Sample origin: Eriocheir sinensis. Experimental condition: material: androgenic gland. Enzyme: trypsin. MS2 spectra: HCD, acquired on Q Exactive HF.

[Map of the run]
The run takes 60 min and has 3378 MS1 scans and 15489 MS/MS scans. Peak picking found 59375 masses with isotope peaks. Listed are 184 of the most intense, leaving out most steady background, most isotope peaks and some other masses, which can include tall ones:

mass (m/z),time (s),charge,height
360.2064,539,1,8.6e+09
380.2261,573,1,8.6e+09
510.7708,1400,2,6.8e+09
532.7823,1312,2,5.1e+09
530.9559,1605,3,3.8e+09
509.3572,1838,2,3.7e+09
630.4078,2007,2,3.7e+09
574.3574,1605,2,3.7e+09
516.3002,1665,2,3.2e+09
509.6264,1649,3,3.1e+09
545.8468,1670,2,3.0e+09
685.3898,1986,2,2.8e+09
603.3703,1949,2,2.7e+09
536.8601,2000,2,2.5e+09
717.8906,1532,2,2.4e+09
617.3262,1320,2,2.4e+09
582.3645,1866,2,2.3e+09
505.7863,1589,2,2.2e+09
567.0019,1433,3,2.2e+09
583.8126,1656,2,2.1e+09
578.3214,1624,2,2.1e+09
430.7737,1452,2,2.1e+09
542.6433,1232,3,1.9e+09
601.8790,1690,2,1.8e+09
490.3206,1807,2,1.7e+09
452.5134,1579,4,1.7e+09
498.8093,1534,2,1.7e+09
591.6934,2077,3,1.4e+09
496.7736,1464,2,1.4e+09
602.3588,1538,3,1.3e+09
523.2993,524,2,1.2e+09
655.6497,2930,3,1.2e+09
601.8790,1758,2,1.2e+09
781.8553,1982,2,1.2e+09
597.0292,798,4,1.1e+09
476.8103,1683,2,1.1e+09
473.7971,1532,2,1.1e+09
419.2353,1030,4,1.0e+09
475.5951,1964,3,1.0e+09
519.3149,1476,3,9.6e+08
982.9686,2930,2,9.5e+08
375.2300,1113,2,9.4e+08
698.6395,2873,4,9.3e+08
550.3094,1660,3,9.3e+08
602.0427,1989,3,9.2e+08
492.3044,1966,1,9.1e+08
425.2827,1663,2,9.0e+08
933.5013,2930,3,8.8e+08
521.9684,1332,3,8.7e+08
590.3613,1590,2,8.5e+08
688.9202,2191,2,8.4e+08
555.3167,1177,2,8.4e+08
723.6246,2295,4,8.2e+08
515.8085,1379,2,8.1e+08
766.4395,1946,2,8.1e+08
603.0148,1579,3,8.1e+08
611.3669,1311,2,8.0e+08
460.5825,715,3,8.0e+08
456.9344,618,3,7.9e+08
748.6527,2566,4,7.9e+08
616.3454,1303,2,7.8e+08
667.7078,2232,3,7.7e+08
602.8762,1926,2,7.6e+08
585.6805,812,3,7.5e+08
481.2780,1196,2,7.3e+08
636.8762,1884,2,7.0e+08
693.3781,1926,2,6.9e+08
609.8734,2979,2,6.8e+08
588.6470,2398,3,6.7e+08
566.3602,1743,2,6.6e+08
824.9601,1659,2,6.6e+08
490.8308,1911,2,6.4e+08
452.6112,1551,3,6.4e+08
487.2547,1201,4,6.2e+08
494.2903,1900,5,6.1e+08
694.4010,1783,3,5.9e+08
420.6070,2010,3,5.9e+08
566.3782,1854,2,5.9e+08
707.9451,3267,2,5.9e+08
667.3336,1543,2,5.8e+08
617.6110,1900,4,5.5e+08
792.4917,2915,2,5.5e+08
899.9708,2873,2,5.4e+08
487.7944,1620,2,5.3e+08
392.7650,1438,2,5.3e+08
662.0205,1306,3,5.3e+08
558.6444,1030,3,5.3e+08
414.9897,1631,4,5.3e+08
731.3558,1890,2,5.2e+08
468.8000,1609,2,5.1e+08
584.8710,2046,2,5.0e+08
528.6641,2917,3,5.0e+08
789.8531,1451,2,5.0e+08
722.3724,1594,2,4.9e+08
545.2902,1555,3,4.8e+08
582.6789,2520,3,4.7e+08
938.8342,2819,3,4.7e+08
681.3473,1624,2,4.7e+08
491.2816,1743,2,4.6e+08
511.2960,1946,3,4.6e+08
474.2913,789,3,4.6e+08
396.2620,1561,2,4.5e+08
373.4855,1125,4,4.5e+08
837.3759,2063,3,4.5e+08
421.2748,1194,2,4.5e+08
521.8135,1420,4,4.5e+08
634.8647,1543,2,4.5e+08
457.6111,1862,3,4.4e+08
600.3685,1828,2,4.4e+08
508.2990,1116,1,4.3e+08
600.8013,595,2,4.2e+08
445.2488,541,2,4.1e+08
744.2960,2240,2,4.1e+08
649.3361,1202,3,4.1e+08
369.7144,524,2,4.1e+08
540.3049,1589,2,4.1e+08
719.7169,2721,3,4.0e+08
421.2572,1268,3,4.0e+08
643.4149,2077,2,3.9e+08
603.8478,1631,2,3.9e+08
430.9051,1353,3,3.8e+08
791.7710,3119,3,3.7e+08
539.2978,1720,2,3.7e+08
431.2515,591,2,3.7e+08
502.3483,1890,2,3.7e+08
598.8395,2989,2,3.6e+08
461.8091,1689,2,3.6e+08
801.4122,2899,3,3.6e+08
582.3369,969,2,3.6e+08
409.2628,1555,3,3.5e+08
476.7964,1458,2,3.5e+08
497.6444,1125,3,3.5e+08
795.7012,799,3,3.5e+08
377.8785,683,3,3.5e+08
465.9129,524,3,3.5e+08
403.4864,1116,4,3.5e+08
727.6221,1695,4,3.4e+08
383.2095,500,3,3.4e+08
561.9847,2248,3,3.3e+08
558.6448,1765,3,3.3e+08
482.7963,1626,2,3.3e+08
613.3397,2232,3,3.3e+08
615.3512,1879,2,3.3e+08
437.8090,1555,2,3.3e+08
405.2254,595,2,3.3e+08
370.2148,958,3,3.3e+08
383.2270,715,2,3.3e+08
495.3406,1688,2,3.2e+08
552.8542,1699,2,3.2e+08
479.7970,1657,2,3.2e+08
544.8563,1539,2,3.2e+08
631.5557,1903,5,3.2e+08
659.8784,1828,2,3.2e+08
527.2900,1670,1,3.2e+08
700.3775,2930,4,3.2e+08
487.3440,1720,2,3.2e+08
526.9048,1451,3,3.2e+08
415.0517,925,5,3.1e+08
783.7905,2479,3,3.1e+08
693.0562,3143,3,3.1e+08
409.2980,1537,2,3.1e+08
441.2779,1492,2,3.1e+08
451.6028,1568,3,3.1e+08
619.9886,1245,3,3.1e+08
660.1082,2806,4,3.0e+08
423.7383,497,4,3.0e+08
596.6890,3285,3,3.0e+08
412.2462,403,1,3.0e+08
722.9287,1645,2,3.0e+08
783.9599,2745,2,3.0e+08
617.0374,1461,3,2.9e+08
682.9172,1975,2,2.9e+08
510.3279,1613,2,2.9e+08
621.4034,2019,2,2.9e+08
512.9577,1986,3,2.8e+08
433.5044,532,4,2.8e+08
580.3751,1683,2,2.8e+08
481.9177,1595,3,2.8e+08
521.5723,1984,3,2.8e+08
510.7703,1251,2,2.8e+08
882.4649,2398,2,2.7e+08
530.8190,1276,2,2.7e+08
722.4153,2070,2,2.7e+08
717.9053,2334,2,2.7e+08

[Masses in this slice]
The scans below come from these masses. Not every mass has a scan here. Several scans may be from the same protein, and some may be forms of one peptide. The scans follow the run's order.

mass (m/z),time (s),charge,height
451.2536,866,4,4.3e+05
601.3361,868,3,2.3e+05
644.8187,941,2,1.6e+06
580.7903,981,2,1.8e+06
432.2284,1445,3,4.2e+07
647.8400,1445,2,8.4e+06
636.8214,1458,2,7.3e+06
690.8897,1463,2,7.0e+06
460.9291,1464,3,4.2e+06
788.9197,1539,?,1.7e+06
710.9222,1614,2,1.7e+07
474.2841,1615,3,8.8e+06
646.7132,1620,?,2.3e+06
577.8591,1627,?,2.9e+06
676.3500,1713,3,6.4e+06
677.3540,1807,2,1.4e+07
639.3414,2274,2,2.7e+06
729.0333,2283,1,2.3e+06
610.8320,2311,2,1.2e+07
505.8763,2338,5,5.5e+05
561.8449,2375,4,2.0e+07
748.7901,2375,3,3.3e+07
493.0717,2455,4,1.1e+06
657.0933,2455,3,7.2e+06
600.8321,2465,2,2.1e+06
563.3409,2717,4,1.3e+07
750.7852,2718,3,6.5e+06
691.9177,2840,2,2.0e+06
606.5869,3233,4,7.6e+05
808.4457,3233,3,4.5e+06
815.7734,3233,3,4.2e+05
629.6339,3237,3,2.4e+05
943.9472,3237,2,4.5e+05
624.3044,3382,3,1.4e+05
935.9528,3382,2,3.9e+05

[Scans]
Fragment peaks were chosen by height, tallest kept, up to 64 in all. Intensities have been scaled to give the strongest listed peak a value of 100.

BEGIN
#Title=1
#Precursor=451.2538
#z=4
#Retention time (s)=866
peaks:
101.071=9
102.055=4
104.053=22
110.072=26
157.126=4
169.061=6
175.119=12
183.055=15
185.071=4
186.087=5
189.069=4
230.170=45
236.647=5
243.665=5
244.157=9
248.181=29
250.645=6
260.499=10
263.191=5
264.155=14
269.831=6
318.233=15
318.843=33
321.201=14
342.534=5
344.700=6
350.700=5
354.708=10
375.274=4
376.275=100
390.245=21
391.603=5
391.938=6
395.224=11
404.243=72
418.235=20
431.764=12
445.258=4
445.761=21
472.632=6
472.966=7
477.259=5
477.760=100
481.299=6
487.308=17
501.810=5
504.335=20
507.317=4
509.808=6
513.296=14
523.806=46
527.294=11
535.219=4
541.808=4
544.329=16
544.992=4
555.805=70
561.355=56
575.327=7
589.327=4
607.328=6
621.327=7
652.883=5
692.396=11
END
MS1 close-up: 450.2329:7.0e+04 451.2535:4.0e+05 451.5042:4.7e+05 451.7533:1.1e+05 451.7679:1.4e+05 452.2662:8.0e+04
Candidates, best first: {"(+229.16)-RHQGVM(+15.99)VGMGQK(+229.16)": "confident"}
From: Skeletal muscle actin 1 (ActSK1, A0A0B5J9E4, Eriocheir sinensis)
Peak annotations: 101.071 Imm-Q, 104.053 Imm-M, 110.072 Imm-H, 186.087 internal-QG, 189.069 internal-GM, 230.170 cleaved tag, 244.157 y2-NH3 2+, 269.831 b5 3+, 318.843 b6 3+, 354.708 b4 2+, 376.275 y1, 404.243 b5 2+, 477.760 b6 2+, 487.308 y2-NH3, 504.335 y2, 527.294 b7 2+, 544.329 y3-NH3, 555.805 b8 2+, 561.355 y3, 621.327 b9 2+, 692.396 y4

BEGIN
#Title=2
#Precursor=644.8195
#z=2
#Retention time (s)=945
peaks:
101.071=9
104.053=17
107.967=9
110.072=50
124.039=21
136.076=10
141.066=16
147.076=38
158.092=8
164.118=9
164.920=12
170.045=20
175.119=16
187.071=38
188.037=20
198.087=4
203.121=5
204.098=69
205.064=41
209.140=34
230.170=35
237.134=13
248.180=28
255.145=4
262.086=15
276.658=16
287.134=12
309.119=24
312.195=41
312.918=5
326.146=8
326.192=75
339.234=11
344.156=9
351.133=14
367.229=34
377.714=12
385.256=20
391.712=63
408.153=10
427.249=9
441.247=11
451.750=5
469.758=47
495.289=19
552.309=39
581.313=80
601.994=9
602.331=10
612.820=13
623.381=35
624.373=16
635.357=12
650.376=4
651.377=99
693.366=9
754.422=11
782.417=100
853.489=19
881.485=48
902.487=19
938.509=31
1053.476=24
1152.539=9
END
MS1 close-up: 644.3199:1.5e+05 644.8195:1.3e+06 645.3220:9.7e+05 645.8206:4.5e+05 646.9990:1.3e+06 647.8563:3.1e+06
Candidates, best first: {"(+229.16)-HQGVMVGM(+15.99)GQ": "confident"}
From: Skeletal muscle actin 1 (ActSK1, A0A0B5J9E4, Eriocheir sinensis)
Peak annotations: 101.071 Imm-Q, 104.053 Imm-M, 110.072 Imm-H, 147.076 y1, 187.071 y2-NH3, 204.098 y2, 205.064 internal-GM(+15.99), 230.170 cleaved tag, 262.086 internal-GM(+15.99)G, 287.134 y3-CH4SO, 339.234 a1, 344.156 y4-CH4SO, 351.133 y3, 367.229 b1, 391.712 b5 2+, 408.153 y4, 441.247 b6 2+, 469.758 b7 2+, 495.289 b2, 552.309 b3, 612.820 p-CH4SO 2+, 623.381 a4, 651.377 b4, 754.422 a5, 782.417 b5, 853.489 a6, 881.485 b6, 938.509 b7

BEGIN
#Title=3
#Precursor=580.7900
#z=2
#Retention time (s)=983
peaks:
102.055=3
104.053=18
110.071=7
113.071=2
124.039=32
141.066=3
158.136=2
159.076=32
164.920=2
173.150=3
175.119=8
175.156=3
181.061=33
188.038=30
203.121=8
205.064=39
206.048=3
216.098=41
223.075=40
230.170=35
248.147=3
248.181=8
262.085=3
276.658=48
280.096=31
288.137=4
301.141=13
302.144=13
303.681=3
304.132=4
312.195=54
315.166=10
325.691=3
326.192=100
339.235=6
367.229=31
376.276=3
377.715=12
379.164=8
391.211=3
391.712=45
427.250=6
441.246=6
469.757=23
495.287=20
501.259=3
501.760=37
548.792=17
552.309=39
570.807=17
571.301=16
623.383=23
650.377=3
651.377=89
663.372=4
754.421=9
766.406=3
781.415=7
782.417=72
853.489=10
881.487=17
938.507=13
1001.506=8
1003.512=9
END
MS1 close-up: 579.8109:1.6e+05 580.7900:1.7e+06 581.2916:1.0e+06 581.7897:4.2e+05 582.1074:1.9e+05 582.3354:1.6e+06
Relative to scan 2, this peptide measures about 128.06 Da lighter. The peaks in common include that scan's b3, b4, b5, b5 2+, b6, b6 2+, b7 and b7 2+. Moved by the same mass: that scan's y3 to 223.075 (y2 here), y4 to 280.096 (y3 here).
Candidates, best first: {"(+229.16)-HQGVMVGM(+15.99)G": "confident"}
From: Skeletal muscle actin 1 (ActSK1, A0A0B5J9E4, Eriocheir sinensis)
Peak annotations: 104.053 Imm-M, 110.071 Imm-H, 159.076 y2-CH4SO, 205.064 y2-H2O, 216.098 y3-CH4SO, 223.075 y2, 230.170 cleaved tag, 262.085 y3-H2O, 280.096 y3, 288.137 internal-GVM, 304.132 internal-VGM(+15.99), 315.166 y4-CH4SO, 326.192 b4 2+, 339.235 a1, 367.229 b1, 379.164 y4, 391.712 b5 2+, 441.246 b6 2+, 469.757 b7 2+, 495.287 b2, 548.792 p-CH4SO 2+, 552.309 b3, 623.383 a4, 651.377 b4, 754.421 a5, 782.417 b5, 853.489 a6, 881.487 b6, 938.507 b7

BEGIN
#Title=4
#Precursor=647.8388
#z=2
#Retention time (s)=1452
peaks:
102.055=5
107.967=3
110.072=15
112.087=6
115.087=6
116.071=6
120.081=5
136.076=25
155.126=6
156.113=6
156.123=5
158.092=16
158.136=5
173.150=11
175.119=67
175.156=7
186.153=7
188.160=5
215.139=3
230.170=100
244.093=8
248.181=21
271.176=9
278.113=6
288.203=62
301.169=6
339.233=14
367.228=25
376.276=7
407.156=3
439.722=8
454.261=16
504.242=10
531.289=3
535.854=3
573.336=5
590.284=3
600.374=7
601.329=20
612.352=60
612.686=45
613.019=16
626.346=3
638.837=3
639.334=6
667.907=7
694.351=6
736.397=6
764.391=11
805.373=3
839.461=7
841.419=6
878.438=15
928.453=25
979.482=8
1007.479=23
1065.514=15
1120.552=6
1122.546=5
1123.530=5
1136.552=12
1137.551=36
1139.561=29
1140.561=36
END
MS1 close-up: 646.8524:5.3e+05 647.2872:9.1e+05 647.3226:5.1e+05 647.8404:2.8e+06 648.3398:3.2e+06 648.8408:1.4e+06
Candidates, best first: {"(+229.16)-HSFYNELR": "confident"}
From: Skeletal muscle actin 1 (ActSK1, A0A0B5J9E4, Eriocheir sinensis)
Peak annotations: 102.055 Imm-E, 110.072 Imm-H, 112.087 Imm-R-NH3, 120.081 Imm-F, 136.076 Imm-Y, 158.092 y1-NH3, 175.119 y1, 230.170 cleaved tag, 244.093 internal-NE, 271.176 y2-NH3, 278.113 internal-YN, 288.203 y2, 339.233 a1, 367.228 b1, 407.156 internal-YNE, 439.722 b5 2+, 454.261 b2, 504.242 b6 2+, 531.289 y4, 573.336 a3, 601.329 b3, 638.837 p-H2O 2+, 694.351 y5, 736.397 a4, 764.391 b4, 841.419 y6, 878.438 b5, 928.453 y7, 979.482 a6, 1007.479 b6, 1120.552 b7

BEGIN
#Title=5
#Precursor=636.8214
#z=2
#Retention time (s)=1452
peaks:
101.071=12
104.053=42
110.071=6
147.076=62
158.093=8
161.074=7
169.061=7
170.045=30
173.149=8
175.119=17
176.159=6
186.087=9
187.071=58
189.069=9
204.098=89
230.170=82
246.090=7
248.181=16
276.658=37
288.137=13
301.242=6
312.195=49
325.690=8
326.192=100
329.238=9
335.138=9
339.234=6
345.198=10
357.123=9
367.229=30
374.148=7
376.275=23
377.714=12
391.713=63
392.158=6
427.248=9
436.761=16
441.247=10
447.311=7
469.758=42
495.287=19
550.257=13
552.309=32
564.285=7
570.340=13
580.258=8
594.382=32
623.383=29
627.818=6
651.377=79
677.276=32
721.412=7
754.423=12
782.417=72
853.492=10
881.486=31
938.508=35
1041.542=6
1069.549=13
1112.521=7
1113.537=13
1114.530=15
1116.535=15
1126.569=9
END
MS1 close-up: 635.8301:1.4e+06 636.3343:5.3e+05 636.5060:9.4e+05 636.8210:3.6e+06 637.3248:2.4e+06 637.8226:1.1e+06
Compared with scan 2, the neutral mass is about 16.00 Da lighter. The peaks in common include that scan's b5, b5 2+, b6, b6 2+, b7, b7 2+, y1 and y2. Moved by the same mass: that scan's y3 to 335.138, y4 to 392.158.
Candidates, best first: {"(+229.16)-HQGVMVGMGQ": "confident"}
From: Skeletal muscle actin 1 (ActSK1, A0A0B5J9E4, Eriocheir sinensis)
Peak annotations: 101.071 Imm-Q, 104.053 Imm-M, 110.071 Imm-H, 147.076 y1, 161.074 internal-GM-CO, 186.087 y2-H2O, 187.071 y2-NH3, 189.069 internal-GM, 204.098 y2, 230.170 cleaved tag, 246.090 internal-GMG, 288.137 internal-GVM, 335.138 y3, 339.234 a1, 367.229 b1, 374.148 y4-H2O, 391.713 b5 2+, 392.158 y4, 441.247 b6 2+, 469.758 b7 2+, 495.287 b2, 552.309 b3, 623.383 a4, 627.818 p-H2O 2+, 651.377 b4, 754.423 a5, 782.417 b5, 853.492 a6, 881.486 b6, 938.508 b7, 1069.549 b8, 1126.569 b9

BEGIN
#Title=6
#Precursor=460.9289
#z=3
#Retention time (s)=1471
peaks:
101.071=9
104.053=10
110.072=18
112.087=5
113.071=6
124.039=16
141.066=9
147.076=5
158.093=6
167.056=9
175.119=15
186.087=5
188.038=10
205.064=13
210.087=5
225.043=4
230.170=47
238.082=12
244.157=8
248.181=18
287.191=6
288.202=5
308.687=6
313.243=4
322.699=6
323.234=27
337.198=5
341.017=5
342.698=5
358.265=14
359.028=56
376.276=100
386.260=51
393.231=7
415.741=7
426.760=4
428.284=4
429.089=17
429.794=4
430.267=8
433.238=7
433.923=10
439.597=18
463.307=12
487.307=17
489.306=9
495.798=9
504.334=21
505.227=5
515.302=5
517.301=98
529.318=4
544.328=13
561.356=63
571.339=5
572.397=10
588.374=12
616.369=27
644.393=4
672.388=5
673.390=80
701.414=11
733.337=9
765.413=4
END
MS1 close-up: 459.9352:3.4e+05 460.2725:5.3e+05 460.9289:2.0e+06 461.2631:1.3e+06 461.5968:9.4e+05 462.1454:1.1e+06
Relative to scan 1, this peptide measures about 421.22 Da lighter. The peaks in common include scan 1's y1, y2 and y3.
Candidates, best first: {"(+229.16)-GVMVGM(+15.99)GQK(+229.16)": "confident"}
From: Skeletal muscle actin 1 (ActSK1, A0A0B5J9E4, Eriocheir sinensis)
Peak annotations: 101.071 Imm-Q, 104.053 Imm-M, 158.093 internal-GQ-CO, 186.087 internal-GQ, 205.064 internal-GM(+15.99), 230.170 cleaved tag, 244.157 y2-NH3 2+, 287.191 b1, 358.265 a2, 376.276 y1, 386.260 b2, 439.597 p-CH4SO 3+, 487.307 y2-NH3, 489.306 a3, 504.334 y2, 517.301 b3, 544.328 y3-NH3, 561.356 y3, 588.374 a4, 616.369 b4, 644.393 y4-CH4SO, 673.390 b5, 701.414 y5-CH4SO, 765.413 y5

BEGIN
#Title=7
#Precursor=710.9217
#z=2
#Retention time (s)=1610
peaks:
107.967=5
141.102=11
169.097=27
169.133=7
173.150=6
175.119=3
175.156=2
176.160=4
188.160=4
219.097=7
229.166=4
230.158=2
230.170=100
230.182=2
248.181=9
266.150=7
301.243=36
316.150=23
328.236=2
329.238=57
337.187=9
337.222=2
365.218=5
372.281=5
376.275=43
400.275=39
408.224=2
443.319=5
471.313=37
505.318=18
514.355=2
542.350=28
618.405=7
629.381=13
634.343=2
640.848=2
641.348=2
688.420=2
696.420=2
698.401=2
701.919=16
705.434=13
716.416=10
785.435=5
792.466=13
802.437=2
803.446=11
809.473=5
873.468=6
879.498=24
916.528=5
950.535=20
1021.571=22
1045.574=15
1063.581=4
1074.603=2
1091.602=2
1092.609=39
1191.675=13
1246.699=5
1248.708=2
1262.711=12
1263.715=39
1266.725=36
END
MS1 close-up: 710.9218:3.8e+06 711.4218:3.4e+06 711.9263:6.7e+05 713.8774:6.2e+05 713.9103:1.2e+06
Candidates, best first: {"(+229.16)-VAAASSSLEK(+229.16)": "confident"}
From: Skeletal muscle actin 1 (ActSK1, A0A0B5J9E4, Eriocheir sinensis)
Peak annotations: 230.170 cleaved tag, 301.243 a1, 329.238 b1, 372.281 a2, 376.275 y1, 400.275 b2, 443.319 a3, 471.313 b3, 505.318 y2, 514.355 a4, 542.350 b4, 618.405 y3, 629.381 b5, 688.420 a6, 698.401 b6-H2O, 701.919 p-H2O 2+, 705.434 y4, 716.416 b6, 785.435 b7-H2O, 792.466 y5, 803.446 b7, 879.498 y6, 916.528 b8, 950.535 y7, 1021.571 y8, 1045.574 b9, 1074.603 y9-H2O, 1092.609 y9

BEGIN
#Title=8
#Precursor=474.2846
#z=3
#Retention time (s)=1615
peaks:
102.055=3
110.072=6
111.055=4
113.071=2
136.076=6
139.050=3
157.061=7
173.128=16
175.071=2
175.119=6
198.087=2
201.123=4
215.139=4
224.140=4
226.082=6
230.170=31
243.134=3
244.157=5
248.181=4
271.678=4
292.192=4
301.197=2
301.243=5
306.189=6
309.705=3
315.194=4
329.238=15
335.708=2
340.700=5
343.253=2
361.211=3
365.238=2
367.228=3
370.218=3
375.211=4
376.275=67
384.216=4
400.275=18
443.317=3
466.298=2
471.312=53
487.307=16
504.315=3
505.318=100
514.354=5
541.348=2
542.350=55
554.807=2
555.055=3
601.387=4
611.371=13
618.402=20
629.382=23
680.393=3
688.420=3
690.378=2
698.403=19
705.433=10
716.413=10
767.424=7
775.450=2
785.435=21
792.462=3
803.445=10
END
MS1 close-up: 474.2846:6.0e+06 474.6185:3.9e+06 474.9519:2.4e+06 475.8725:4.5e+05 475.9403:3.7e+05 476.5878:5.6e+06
Same neutral mass as scan 7, in a different charge state and at about the same time. Recurring here: scan 7's b5, b6, b7, y1, y2, y3, y4 and y5.
Candidates, best first: {"(+229.16)-VAAASSSLEK(+229.16)": "confident"}
From: Skeletal muscle actin 1 (ActSK1, A0A0B5J9E4, Eriocheir sinensis)
Peak annotations: 102.055 Imm-E, 157.061 internal-SS-H2O, 173.128 internal-SL-CO, 175.071 internal-SS, 201.123 internal-SL, 215.139 internal-LE-CO, 230.170 cleaved tag, 243.134 internal-LE, 244.157 y2-H2O 2+, 301.243 a1, 309.705 y3 2+, 329.238 b1, 376.275 y1, 400.275 b2, 443.317 a3, 471.312 b3, 487.307 y2-H2O, 505.318 y2, 514.354 a4, 542.350 b4, 601.387 a5, 611.371 b5-H2O, 618.402 y3, 629.382 b5, 688.420 a6, 698.403 b6-H2O, 705.433 y4, 716.413 b6, 775.450 a7, 785.435 b7-H2O, 792.462 y5, 803.445 b7

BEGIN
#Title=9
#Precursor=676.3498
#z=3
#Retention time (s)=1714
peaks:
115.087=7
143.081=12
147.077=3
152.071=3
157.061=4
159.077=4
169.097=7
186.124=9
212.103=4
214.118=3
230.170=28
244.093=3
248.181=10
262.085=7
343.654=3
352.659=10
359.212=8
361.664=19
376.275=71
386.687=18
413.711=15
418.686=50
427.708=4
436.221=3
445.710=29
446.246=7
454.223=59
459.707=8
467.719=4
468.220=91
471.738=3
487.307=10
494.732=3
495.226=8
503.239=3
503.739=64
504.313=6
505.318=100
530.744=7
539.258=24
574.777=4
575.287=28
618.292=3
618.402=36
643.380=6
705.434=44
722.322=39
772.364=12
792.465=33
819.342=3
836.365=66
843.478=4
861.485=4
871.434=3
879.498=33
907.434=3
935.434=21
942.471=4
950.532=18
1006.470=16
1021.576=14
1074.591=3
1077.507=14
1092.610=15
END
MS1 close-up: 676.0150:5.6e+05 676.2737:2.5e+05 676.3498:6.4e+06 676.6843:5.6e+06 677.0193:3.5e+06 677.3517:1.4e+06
Against scan 8, this peptide measures about 606.20 Da heavier. The peaks in common include scan 8's y1, y2, y3, y4 and y5. Moved by the same mass: that scan's b1 to 935.434 (b6 here), b2 to 1006.470 (b7 here), b3 to 1077.507 (b8 here).
Candidates, best first: {"(+229.16)-ESEM(+15.99)NVAAASSSLEK(+229.16)": "confident"}
From: Skeletal muscle actin 1 (ActSK1, A0A0B5J9E4, Eriocheir sinensis)
Peak annotations: 115.087 internal-AA-CO, 143.081 internal-AA, 159.077 internal-AS, 186.124 internal-NV-CO, 214.118 internal-NV, 230.170 cleaved tag, 262.085 internal-M(+15.99)N, 359.212 b1, 376.275 y1, 446.246 b2, 487.307 y2-H2O, 505.318 y2, 575.287 b3, 618.402 y3, 705.434 y4, 722.322 b4, 772.364 b5-CH4SO, 792.465 y5, 819.342 b5-NH3, 836.365 b5, 861.485 y6-H2O, 871.434 b6-CH4SO, 879.498 y6, 907.434 a6, 935.434 b6, 942.471 b7-CH4SO, 950.532 y7, 1006.470 b7, 1021.576 y8, 1074.591 y9-H2O, 1077.507 b8, 1092.610 y9

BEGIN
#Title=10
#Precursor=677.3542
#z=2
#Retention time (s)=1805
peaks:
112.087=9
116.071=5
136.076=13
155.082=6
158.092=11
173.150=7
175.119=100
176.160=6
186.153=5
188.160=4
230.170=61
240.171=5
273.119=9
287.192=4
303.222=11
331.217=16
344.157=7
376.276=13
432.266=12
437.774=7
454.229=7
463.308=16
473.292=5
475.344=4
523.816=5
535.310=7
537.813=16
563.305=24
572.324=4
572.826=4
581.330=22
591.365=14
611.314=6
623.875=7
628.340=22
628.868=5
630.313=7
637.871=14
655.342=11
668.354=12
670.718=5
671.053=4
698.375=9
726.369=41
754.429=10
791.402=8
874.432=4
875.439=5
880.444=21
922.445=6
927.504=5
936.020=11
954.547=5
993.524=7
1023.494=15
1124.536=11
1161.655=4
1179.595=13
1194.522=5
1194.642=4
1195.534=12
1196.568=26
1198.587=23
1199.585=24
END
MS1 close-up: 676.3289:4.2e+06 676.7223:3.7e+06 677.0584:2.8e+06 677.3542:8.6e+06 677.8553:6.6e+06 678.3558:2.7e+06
Candidates, best first: {"(+229.16)-TTMYPGIADR": "confident"}
From: a variant or close relative of Skeletal muscle actin 1 (ActSK1, A0A0B5J9E4, Eriocheir sinensis)
Peak annotations: 112.087 Imm-R-NH3, 136.076 Imm-Y, 155.082 internal-PG, 158.092 y1-NH3, 175.119 y1, 230.170 cleaved tag, 273.119 y2-NH3, 303.222 a1, 331.217 b1, 344.157 y3-NH3, 432.266 b2, 454.229 internal-PGIAD, 535.310 a3, 563.305 b3, 611.314 y6-NH3, 628.340 y6, 668.354 p-H2O 2+, 698.375 a4, 726.369 b4, 791.402 y7, 880.444 b6, 922.445 y8, 993.524 b7, 1023.494 y9, 1179.595 b9

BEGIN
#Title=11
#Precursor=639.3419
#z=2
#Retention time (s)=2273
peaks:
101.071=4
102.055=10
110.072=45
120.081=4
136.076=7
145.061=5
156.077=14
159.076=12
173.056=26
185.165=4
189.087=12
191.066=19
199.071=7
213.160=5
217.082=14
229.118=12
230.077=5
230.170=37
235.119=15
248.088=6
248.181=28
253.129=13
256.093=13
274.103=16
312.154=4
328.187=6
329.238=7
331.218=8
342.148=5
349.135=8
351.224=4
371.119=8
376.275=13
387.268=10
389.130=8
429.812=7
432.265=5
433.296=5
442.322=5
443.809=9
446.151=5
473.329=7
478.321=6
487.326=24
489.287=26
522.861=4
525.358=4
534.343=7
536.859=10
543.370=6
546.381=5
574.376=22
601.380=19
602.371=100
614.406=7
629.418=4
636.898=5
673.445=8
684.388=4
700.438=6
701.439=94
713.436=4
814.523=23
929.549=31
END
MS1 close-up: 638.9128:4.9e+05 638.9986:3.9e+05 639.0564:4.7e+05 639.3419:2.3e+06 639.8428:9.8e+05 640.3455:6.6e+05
Candidates, best first: {"(+229.16)-TTGIVLDTGDG": "confident"}
From: Skeletal muscle actin 1 (ActSK1, A0A0B5J9E4, Eriocheir sinensis)
Peak annotations: 159.076 internal-TG, 173.056 y2-H2O, 185.165 internal-IV-CO, 189.087 internal-DT-CO, 191.066 y2, 199.071 internal-DT-H2O, 213.160 internal-IV, 217.082 internal-DT, 229.118 internal-LD, 230.077 y3-H2O, 230.170 cleaved tag, 248.088 y3, 256.093 internal-DTG-H2O, 274.103 internal-DTG, 328.187 internal-VLD, 331.218 b1, 349.135 y4, 389.130 internal-DTGD, 432.265 b2, 446.151 y5-H2O, 489.287 b3, 574.376 a4, 602.371 b4, 673.445 a5, 701.439 b5, 814.523 b6, 929.549 b7

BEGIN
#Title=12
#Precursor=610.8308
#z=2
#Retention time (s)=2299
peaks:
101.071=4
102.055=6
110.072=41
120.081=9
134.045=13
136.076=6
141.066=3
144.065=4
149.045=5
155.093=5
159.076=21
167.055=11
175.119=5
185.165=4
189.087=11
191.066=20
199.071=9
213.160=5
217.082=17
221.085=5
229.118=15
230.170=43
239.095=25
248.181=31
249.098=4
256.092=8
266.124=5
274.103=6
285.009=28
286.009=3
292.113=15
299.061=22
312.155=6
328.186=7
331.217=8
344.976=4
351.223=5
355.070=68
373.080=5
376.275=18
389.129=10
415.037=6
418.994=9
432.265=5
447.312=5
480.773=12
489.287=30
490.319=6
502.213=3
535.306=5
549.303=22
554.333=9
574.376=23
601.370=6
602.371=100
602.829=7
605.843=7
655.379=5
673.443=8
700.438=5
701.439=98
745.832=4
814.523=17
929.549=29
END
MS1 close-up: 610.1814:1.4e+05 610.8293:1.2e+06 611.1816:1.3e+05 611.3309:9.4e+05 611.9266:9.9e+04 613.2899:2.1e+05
Against scan 11, the neutral mass is about 57.02 Da lighter. Recurring here: scan 11's b1, b2, b3, b4, b5, b6 and b7. Shifted by that mass: scan 11's y2 to 134.045 (y1 here), y3 to 191.066 (y2 here), y4 to 292.113 (y3 here).
Candidates, best first: {"(+229.16)-TTGIVLDTGD": "confident"}
From: Skeletal muscle actin 1 (ActSK1, A0A0B5J9E4, Eriocheir sinensis)
Peak annotations: 134.045 y1, 191.066 y2, 230.170 cleaved tag, 274.103 y3-H2O, 292.113 y3, 328.186 internal-VLD, 331.217 b1, 389.129 y4-H2O, 432.265 b2, 489.287 b3, 502.213 y5-H2O, 574.376 a4, 602.371 b4, 673.443 a5, 701.439 b5, 814.523 b6, 929.549 b7

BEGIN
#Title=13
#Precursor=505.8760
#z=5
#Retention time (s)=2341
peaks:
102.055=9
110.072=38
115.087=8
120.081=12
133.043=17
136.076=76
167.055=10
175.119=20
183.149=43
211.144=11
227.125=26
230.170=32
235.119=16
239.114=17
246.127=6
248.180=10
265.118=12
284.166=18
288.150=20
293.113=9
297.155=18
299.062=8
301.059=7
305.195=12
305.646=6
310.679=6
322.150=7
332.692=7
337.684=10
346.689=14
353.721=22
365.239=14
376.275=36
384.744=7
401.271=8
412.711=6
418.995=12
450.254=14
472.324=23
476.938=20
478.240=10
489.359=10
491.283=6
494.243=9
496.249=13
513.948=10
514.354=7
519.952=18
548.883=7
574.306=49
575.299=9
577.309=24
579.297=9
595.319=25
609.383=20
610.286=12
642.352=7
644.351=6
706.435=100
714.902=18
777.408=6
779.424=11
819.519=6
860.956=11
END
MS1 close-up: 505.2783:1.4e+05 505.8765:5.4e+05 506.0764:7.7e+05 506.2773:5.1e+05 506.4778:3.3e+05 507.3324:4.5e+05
Candidates, best first: {"(+229.16)-GVTHTVPIYEGYC(+57.02)LPHAILR": "leaning"}
From: Skeletal muscle actin 1 (ActSK1, A0A0B5J9E4, Eriocheir sinensis), if the peptide is right
Peak annotations: 102.055 Imm-E, 110.072 Imm-H, 133.043 Imm-C(cam), 136.076 Imm-Y, 175.119 y1, 230.170 cleaved tag, 305.195 y5 2+, 353.721 y6 2+, 472.324 y4, 609.383 y5, 706.435 y6, 819.519 y7

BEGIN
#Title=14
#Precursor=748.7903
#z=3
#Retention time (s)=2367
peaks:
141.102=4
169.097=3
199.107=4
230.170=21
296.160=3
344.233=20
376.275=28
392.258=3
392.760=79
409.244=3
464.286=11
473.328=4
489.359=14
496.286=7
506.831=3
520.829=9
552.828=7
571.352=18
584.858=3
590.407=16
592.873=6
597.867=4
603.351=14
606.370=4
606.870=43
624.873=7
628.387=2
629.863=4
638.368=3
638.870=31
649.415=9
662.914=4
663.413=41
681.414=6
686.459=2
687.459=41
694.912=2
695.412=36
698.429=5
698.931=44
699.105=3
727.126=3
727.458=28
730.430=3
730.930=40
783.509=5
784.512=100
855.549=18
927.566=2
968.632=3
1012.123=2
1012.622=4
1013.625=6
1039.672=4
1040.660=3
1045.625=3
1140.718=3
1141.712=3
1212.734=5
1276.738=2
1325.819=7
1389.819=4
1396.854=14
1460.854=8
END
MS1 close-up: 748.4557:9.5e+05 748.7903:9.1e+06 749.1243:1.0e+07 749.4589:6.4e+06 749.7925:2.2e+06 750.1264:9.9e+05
Candidates, best first: {"(+229.16)-M(+15.99)QK(+229.16)EITALAPPTIK(+229.16)": "confident"}
From: Skeletal muscle actin 1 (ActSK1, A0A0B5J9E4, Eriocheir sinensis)
Peak annotations: 141.102 internal-AP-CO, 169.097 internal-AP, 199.107 internal-PT, 230.170 cleaved tag, 296.160 internal-PPT, 344.233 y4 2+, 376.275 y1, 392.760 y5 2+, 409.244 internal-PPTI, 489.359 y2, 496.286 b4 2+, 552.828 b5 2+, 590.407 y3, 603.351 b6 2+, 629.863 b7-H2O 2+, 638.870 b7 2+, 687.459 y4, 695.412 b8 2+, 727.458 p-CH4SO 3+, 730.930 b9 2+, 784.512 y5, 855.549 y6, 927.566 b4-CH4SO, 968.632 y7, 1039.672 y8, 1140.718 y9, 1141.712 y9 13C, 1212.734 b7-CH4SO, 1276.738 b7, 1325.819 b8-CH4SO, 1389.819 b8, 1396.854 b9-CH4SO, 1460.854 b9

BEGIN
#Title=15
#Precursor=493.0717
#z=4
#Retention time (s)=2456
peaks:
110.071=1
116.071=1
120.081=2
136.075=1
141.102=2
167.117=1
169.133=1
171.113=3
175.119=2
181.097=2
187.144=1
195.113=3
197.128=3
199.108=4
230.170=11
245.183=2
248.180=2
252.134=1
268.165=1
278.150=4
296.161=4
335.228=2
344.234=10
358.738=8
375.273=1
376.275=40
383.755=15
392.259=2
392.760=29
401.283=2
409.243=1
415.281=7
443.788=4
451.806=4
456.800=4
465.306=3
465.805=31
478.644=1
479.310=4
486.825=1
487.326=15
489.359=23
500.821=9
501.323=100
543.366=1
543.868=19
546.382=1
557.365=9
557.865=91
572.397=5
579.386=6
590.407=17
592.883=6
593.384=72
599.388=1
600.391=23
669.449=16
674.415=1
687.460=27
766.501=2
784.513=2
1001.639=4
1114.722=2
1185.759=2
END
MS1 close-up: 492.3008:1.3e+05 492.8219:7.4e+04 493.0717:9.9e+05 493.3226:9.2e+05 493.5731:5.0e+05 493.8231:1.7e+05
Compared with scan 14, the neutral mass is about 275.09 Da lighter. The peaks in common include scan 14's y1, y2, y3, y4, y4 2+, y5 and y5 2+. Shifted by that mass, divided by the ion's charge: that scan's b4 2+ to 358.738 (b2 2+ here), b5 2+ to 415.281 (b3 2+ here), b6 2+ to 465.805 (b4 2+ here), b7 to 1001.639 (b5 here), b7 2+ to 501.323 (b5 2+ here).
Candidates, best first: {"(+229.16)-K(+229.16)EITALAPPTIK(+229.16)": "confident"}
From: Skeletal muscle actin 1 (ActSK1, A0A0B5J9E4, Eriocheir sinensis)
Peak annotations: 167.117 internal-PP-CO, 171.113 internal-PT-CO, 181.097 internal-PT-H2O, 195.113 internal-PP, 199.108 internal-PT, 230.170 cleaved tag, 245.183 y2 2+, 278.150 internal-PPT-H2O, 296.161 internal-PPT, 335.228 y4-H2O 2+, 344.234 y4 2+, 358.738 b2 2+, 376.275 y1, 383.755 y5-H2O 2+, 392.760 y5 2+, 409.243 internal-PPTI, 415.281 b3 2+, 456.800 b4-H2O 2+, 465.805 b4 2+, 489.359 y2, 501.323 b5 2+, 557.865 b6 2+, 572.397 y3-H2O, 590.407 y3, 593.384 b7 2+, 669.449 y4-H2O, 687.460 y4, 766.501 y5-H2O, 784.513 y5, 1001.639 b5, 1114.722 b6, 1185.759 b7

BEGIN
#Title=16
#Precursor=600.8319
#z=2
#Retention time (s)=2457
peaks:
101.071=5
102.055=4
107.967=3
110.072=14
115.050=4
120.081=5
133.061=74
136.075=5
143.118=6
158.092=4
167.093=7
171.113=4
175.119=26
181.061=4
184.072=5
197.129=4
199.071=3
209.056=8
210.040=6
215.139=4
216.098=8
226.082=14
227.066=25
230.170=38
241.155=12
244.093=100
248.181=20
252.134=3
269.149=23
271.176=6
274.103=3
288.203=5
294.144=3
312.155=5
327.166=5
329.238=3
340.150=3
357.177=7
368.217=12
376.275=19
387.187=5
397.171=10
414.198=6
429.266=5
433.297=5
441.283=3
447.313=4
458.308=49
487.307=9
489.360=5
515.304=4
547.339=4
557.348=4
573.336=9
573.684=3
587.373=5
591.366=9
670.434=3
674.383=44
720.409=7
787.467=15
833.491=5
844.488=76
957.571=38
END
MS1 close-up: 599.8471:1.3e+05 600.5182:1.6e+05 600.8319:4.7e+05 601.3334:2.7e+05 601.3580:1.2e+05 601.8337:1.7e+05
Candidates, best first: {"DQLGITDGLIR": "confident"}
From: cystathionine gamma-lyase (A0AAU7YU67, Eriocheir sinensis)
Peak annotations: 101.071 Imm-Q, 143.118 internal-LG-CO, 158.092 y1-NH3, 171.113 internal-LG, 175.119 y1, 197.129 internal-IT-H2O, 215.139 internal-IT, 216.098 a2, 226.082 b2-H2O, 227.066 b2-NH3, 244.093 b2, 271.176 y2-NH3, 274.103 internal-TDG, 288.203 y2, 340.150 b3-NH3, 357.177 b3, 387.187 internal-GITD, 397.171 b4-NH3, 414.198 b4, 441.283 y4-NH3, 458.308 y4, 573.336 y5, 674.383 y6, 787.467 y7, 844.488 y8, 957.571 y9

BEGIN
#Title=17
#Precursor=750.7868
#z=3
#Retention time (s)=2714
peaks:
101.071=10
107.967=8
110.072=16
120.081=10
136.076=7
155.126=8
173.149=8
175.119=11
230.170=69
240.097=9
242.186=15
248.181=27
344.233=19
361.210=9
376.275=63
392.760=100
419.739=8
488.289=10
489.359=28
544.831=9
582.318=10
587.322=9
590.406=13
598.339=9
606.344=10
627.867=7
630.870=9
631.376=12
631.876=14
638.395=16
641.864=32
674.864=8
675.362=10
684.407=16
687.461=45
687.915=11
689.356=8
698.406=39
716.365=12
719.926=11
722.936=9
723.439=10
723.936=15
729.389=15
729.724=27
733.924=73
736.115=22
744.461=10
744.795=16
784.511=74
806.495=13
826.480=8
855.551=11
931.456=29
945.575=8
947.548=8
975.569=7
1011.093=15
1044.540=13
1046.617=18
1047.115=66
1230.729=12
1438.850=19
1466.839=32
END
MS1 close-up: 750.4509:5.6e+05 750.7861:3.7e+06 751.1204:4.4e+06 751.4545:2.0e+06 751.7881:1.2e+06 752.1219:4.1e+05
Candidates, best first: none found

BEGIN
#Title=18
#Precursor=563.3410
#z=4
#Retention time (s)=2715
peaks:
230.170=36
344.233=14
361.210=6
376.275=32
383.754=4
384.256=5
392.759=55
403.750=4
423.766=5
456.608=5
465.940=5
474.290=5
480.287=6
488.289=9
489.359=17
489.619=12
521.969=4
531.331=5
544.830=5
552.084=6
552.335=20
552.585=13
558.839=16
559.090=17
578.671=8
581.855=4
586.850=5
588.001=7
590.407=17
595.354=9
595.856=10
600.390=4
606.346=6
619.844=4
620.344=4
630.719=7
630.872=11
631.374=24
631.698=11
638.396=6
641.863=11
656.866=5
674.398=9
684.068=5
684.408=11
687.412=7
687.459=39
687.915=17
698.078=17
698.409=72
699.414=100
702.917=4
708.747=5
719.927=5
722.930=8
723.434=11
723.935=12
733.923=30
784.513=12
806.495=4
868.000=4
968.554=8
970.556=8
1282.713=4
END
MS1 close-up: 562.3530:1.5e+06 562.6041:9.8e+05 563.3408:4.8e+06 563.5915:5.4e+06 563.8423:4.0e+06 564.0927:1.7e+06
Candidates, best first: none found

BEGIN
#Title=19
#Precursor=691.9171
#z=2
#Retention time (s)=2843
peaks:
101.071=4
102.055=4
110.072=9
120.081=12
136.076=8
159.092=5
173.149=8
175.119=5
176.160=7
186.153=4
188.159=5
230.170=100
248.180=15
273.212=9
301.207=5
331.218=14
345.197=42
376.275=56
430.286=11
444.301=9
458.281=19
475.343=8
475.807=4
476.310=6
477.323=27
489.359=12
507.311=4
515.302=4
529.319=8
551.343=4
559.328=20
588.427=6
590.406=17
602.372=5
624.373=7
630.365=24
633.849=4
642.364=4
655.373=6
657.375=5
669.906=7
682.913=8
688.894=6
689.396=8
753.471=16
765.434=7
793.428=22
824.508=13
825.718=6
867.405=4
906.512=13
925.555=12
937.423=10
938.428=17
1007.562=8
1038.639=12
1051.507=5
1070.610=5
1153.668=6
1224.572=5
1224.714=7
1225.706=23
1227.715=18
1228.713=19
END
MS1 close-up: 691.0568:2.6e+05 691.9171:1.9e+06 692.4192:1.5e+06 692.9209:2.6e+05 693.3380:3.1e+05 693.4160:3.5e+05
Candidates, best first: {"(+229.16)-DLTAYLTK(+229.16)": "confident"}
From: Skeletal muscle actin 1 (ActSK1, A0A0B5J9E4, Eriocheir sinensis)
Peak annotations: 136.076 Imm-Y, 230.170 cleaved tag, 345.197 b1, 376.275 y1, 430.286 a2, 458.281 b2, 477.323 y2, 559.328 b3, 590.406 y3, 602.372 a4, 630.365 b4, 682.913 p-H2O 2+, 753.471 y4, 765.434 a5, 793.428 b5, 824.508 y5, 906.512 b6, 925.555 y6, 1007.562 b7, 1038.639 y7

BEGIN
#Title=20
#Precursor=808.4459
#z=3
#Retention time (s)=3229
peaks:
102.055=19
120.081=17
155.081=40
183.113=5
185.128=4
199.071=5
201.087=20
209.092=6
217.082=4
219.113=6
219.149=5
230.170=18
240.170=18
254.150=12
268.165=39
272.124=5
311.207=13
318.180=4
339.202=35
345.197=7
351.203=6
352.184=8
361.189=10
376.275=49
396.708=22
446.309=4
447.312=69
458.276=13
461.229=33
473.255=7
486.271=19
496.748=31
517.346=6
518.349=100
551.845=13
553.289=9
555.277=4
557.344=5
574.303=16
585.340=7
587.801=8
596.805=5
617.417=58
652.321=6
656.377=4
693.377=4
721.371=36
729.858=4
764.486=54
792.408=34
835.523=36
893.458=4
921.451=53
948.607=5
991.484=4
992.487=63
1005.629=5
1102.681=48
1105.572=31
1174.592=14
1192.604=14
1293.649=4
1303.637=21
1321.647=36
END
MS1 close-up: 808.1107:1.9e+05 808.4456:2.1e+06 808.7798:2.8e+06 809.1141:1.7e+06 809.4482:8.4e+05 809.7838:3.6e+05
Candidates, best first: {"(+229.16)-DQTFAEALSEPGLAFVAAK(+229.16)": "confident"}
From: Cathepsin D (catD, A0A2S1TY87, Eriocheir sinensis)
Peak annotations: 102.055 Imm-E, 120.081 Imm-F, 155.081 internal-PG, 185.128 internal-AL, 199.071 internal-SE-H2O, 201.087 internal-AE, 217.082 internal-SE, 219.113 internal-FA, 230.170 cleaved tag, 268.165 internal-PGL, 272.124 internal-AEA, 318.180 internal-AFV, 339.202 internal-PGLA, 345.197 b1, 376.275 y1, 447.312 y2, 473.255 b2, 486.271 internal-PGLAF, 518.349 y3, 551.845 y9 2+, 574.303 b3, 585.340 internal-PGLAFV, 617.417 y4, 693.377 a4, 721.371 b4, 764.486 y5, 792.408 b5, 835.523 y6, 893.458 a6, 921.451 b6, 948.607 y7, 992.487 b7, 1005.629 y8, 1102.681 y9, 1105.572 b8, 1174.592 b9-H2O, 1192.604 b9, 1293.649 a10, 1303.637 b10-H2O, 1321.647 b10

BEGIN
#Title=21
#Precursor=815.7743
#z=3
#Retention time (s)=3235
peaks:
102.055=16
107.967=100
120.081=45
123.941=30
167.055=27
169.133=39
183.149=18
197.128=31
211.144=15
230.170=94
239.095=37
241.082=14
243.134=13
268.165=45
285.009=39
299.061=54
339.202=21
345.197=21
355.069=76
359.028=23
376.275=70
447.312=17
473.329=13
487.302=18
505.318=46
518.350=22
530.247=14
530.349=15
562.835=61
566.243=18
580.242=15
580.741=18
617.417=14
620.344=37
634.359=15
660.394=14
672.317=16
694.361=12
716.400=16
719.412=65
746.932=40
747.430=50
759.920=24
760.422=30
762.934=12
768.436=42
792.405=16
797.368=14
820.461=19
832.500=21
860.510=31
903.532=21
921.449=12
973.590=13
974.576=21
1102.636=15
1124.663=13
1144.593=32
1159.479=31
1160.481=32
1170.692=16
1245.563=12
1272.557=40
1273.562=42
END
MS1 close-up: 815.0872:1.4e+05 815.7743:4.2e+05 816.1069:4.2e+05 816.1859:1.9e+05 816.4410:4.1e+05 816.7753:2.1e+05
Candidates, best first: no confident match

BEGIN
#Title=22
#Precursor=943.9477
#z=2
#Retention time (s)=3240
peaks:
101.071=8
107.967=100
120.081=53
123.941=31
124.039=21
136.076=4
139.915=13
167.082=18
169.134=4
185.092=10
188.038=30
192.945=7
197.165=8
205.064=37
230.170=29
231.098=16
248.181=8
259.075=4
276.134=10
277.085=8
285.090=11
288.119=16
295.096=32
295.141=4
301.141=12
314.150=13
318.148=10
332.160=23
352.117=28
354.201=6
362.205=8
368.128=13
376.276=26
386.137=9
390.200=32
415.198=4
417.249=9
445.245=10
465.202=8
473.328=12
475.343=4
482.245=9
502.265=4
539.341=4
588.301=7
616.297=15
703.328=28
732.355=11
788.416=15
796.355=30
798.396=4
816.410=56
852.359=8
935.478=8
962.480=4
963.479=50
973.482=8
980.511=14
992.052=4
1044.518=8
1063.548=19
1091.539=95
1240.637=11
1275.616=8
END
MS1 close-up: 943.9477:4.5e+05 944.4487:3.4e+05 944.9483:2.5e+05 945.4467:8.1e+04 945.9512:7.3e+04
Candidates, best first: {"(+229.16)-C(+57.02)PESLFQPSFLGM(+15.99)E": "confident"}
From: Skeletal muscle actin 1 (ActSK1, A0A0B5J9E4, Eriocheir sinensis)
Peak annotations: 101.071 Imm-Q, 120.081 Imm-F, 167.082 internal-PS-H2O, 185.092 internal-PS, 205.064 internal-GM(+15.99), 230.170 cleaved tag, 231.098 y2-CH4SO, 276.134 internal-FQ, 277.085 y2-H2O, 288.119 y3-CH4SO, 295.096 y2, 314.150 internal-PSF-H2O, 318.148 internal-LGM(+15.99), 332.160 internal-PSF, 352.117 y3, 362.205 a1, 390.200 b1, 445.245 internal-PSFL, 465.202 y4, 502.265 internal-PSFLG, 588.301 a3, 616.297 b3, 703.328 b4, 732.355 y7-CH4SO, 788.416 a5, 796.355 y7, 798.396 b5-H2O, 816.410 b5, 963.479 b6, 1063.548 a7, 1091.539 b7, 1275.616 b9

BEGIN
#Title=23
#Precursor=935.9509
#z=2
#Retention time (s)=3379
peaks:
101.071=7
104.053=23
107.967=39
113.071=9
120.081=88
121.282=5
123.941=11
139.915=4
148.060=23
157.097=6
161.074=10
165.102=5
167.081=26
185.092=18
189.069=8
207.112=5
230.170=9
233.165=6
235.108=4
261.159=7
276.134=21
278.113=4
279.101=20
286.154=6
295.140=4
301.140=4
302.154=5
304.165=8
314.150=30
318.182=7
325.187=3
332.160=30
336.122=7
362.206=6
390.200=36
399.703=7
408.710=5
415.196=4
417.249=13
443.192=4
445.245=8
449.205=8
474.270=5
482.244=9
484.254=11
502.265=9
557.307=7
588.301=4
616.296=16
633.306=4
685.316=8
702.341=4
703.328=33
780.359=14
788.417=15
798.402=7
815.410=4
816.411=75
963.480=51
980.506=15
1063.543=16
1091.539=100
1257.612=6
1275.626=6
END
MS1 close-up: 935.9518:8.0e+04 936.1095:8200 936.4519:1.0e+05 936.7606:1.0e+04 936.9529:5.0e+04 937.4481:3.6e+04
Against scan 22, this peptide measures about 15.99 Da lighter. Shared peaks include that scan's b1, b3, b4, b5, b6, b7 and b9. Shifted by that mass: that scan's y2 to 279.101, y3 to 336.122, y4 to 449.205, y7 to 780.359.
Candidates, best first: {"(+229.16)-C(+57.02)PESLFQPSFLGME": "confident"}
From: Skeletal muscle actin 1 (ActSK1, A0A0B5J9E4, Eriocheir sinensis)
Peak annotations: 101.071 Imm-Q, 104.053 Imm-M, 120.081 Imm-F, 148.060 y1, 157.097 internal-PS-CO, 161.074 internal-GM-CO, 167.081 internal-PS-H2O, 185.092 internal-PS, 189.069 internal-GM, 207.112 internal-SF-CO, 230.170 cleaved tag, 233.165 internal-LF-CO, 235.108 internal-SF, 261.159 internal-LF, 276.134 internal-FQ, 279.101 y2, 302.154 internal-LGM, 314.150 internal-PSF-H2O, 318.182 internal-FLG, 332.160 internal-PSF, 336.122 y3, 362.206 a1, 390.200 b1, 445.245 internal-PSFL, 449.205 y4, 502.265 internal-PSFLG, 588.301 a3, 616.296 b3, 633.306 internal-PSFLGM, 685.316 b4-H2O, 702.341 internal-PESLFQ, 703.328 b4, 780.359 y7, 788.417 a5, 798.402 b5-H2O, 816.411 b5, 963.480 b6, 1063.543 a7, 1091.539 b7, 1257.612 b9-H2O, 1275.626 b9

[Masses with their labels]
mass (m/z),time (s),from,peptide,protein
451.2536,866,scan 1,(+229.16)-RHQGVM(+15.99)VGMGQK(+229.16),ActSK1
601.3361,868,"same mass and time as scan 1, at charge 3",(+229.16)-RHQGVM(+15.99)VGMGQK(+229.16),ActSK1
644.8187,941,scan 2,(+229.16)-HQGVMVGM(+15.99)GQ,ActSK1
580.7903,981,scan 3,(+229.16)-HQGVMVGM(+15.99)G,ActSK1
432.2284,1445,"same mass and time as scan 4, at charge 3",(+229.16)-HSFYNELR,ActSK1
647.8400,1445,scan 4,(+229.16)-HSFYNELR,ActSK1
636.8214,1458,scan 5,(+229.16)-HQGVMVGMGQ,ActSK1
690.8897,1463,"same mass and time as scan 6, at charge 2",(+229.16)-GVMVGM(+15.99)GQK(+229.16),ActSK1
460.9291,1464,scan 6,(+229.16)-GVMVGM(+15.99)GQK(+229.16),ActSK1
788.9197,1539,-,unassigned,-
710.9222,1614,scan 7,(+229.16)-VAAASSSLEK(+229.16),ActSK1
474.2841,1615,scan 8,(+229.16)-VAAASSSLEK(+229.16),ActSK1
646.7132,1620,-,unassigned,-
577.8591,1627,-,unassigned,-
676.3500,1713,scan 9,(+229.16)-ESEM(+15.99)NVAAASSSLEK(+229.16),ActSK1
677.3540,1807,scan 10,(+229.16)-TTMYPGIADR,a variant or close relative of ActSK1
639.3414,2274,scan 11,(+229.16)-TTGIVLDTGDG,ActSK1
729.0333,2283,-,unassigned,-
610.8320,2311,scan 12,(+229.16)-TTGIVLDTGD,ActSK1
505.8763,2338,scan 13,(+229.16)-GVTHTVPIYEGYC(+57.02)LPHAILR (uncertain),"ActSK1, if the peptide is right"
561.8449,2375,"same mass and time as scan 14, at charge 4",(+229.16)-M(+15.99)QK(+229.16)EITALAPPTIK(+229.16),ActSK1
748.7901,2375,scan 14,(+229.16)-M(+15.99)QK(+229.16)EITALAPPTIK(+229.16),ActSK1
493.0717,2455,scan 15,(+229.16)-K(+229.16)EITALAPPTIK(+229.16),ActSK1
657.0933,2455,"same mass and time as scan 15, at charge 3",(+229.16)-K(+229.16)EITALAPPTIK(+229.16),ActSK1
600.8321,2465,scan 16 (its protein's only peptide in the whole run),DQLGITDGLIR,cystathionine gamma-lyase (A0AAU7YU67) (rests on one peptide)
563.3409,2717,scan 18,unassigned,-
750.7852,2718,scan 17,unassigned,-
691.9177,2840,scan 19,(+229.16)-DLTAYLTK(+229.16),ActSK1
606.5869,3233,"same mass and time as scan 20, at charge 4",(+229.16)-DQTFAEALSEPGLAFVAAK(+229.16),catD
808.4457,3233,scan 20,(+229.16)-DQTFAEALSEPGLAFVAAK(+229.16),catD
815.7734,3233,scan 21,unassigned,-
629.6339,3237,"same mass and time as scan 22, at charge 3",(+229.16)-C(+57.02)PESLFQPSFLGM(+15.99)E,ActSK1
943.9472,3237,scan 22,(+229.16)-C(+57.02)PESLFQPSFLGM(+15.99)E,ActSK1
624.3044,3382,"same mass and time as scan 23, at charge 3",(+229.16)-C(+57.02)PESLFQPSFLGME,ActSK1
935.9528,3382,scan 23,(+229.16)-C(+57.02)PESLFQPSFLGME,ActSK1

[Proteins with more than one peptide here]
- Scans 1, 2, 3, 4, 5, 6, 7, 8, 9, 10, 11, 12, 14, 15, 19, 22 and 23: 14 peptides of Skeletal muscle actin 1 (ActSK1, A0A0B5J9E4, Eriocheir sinensis) or of its close relatives. Scan 13 may belong here too.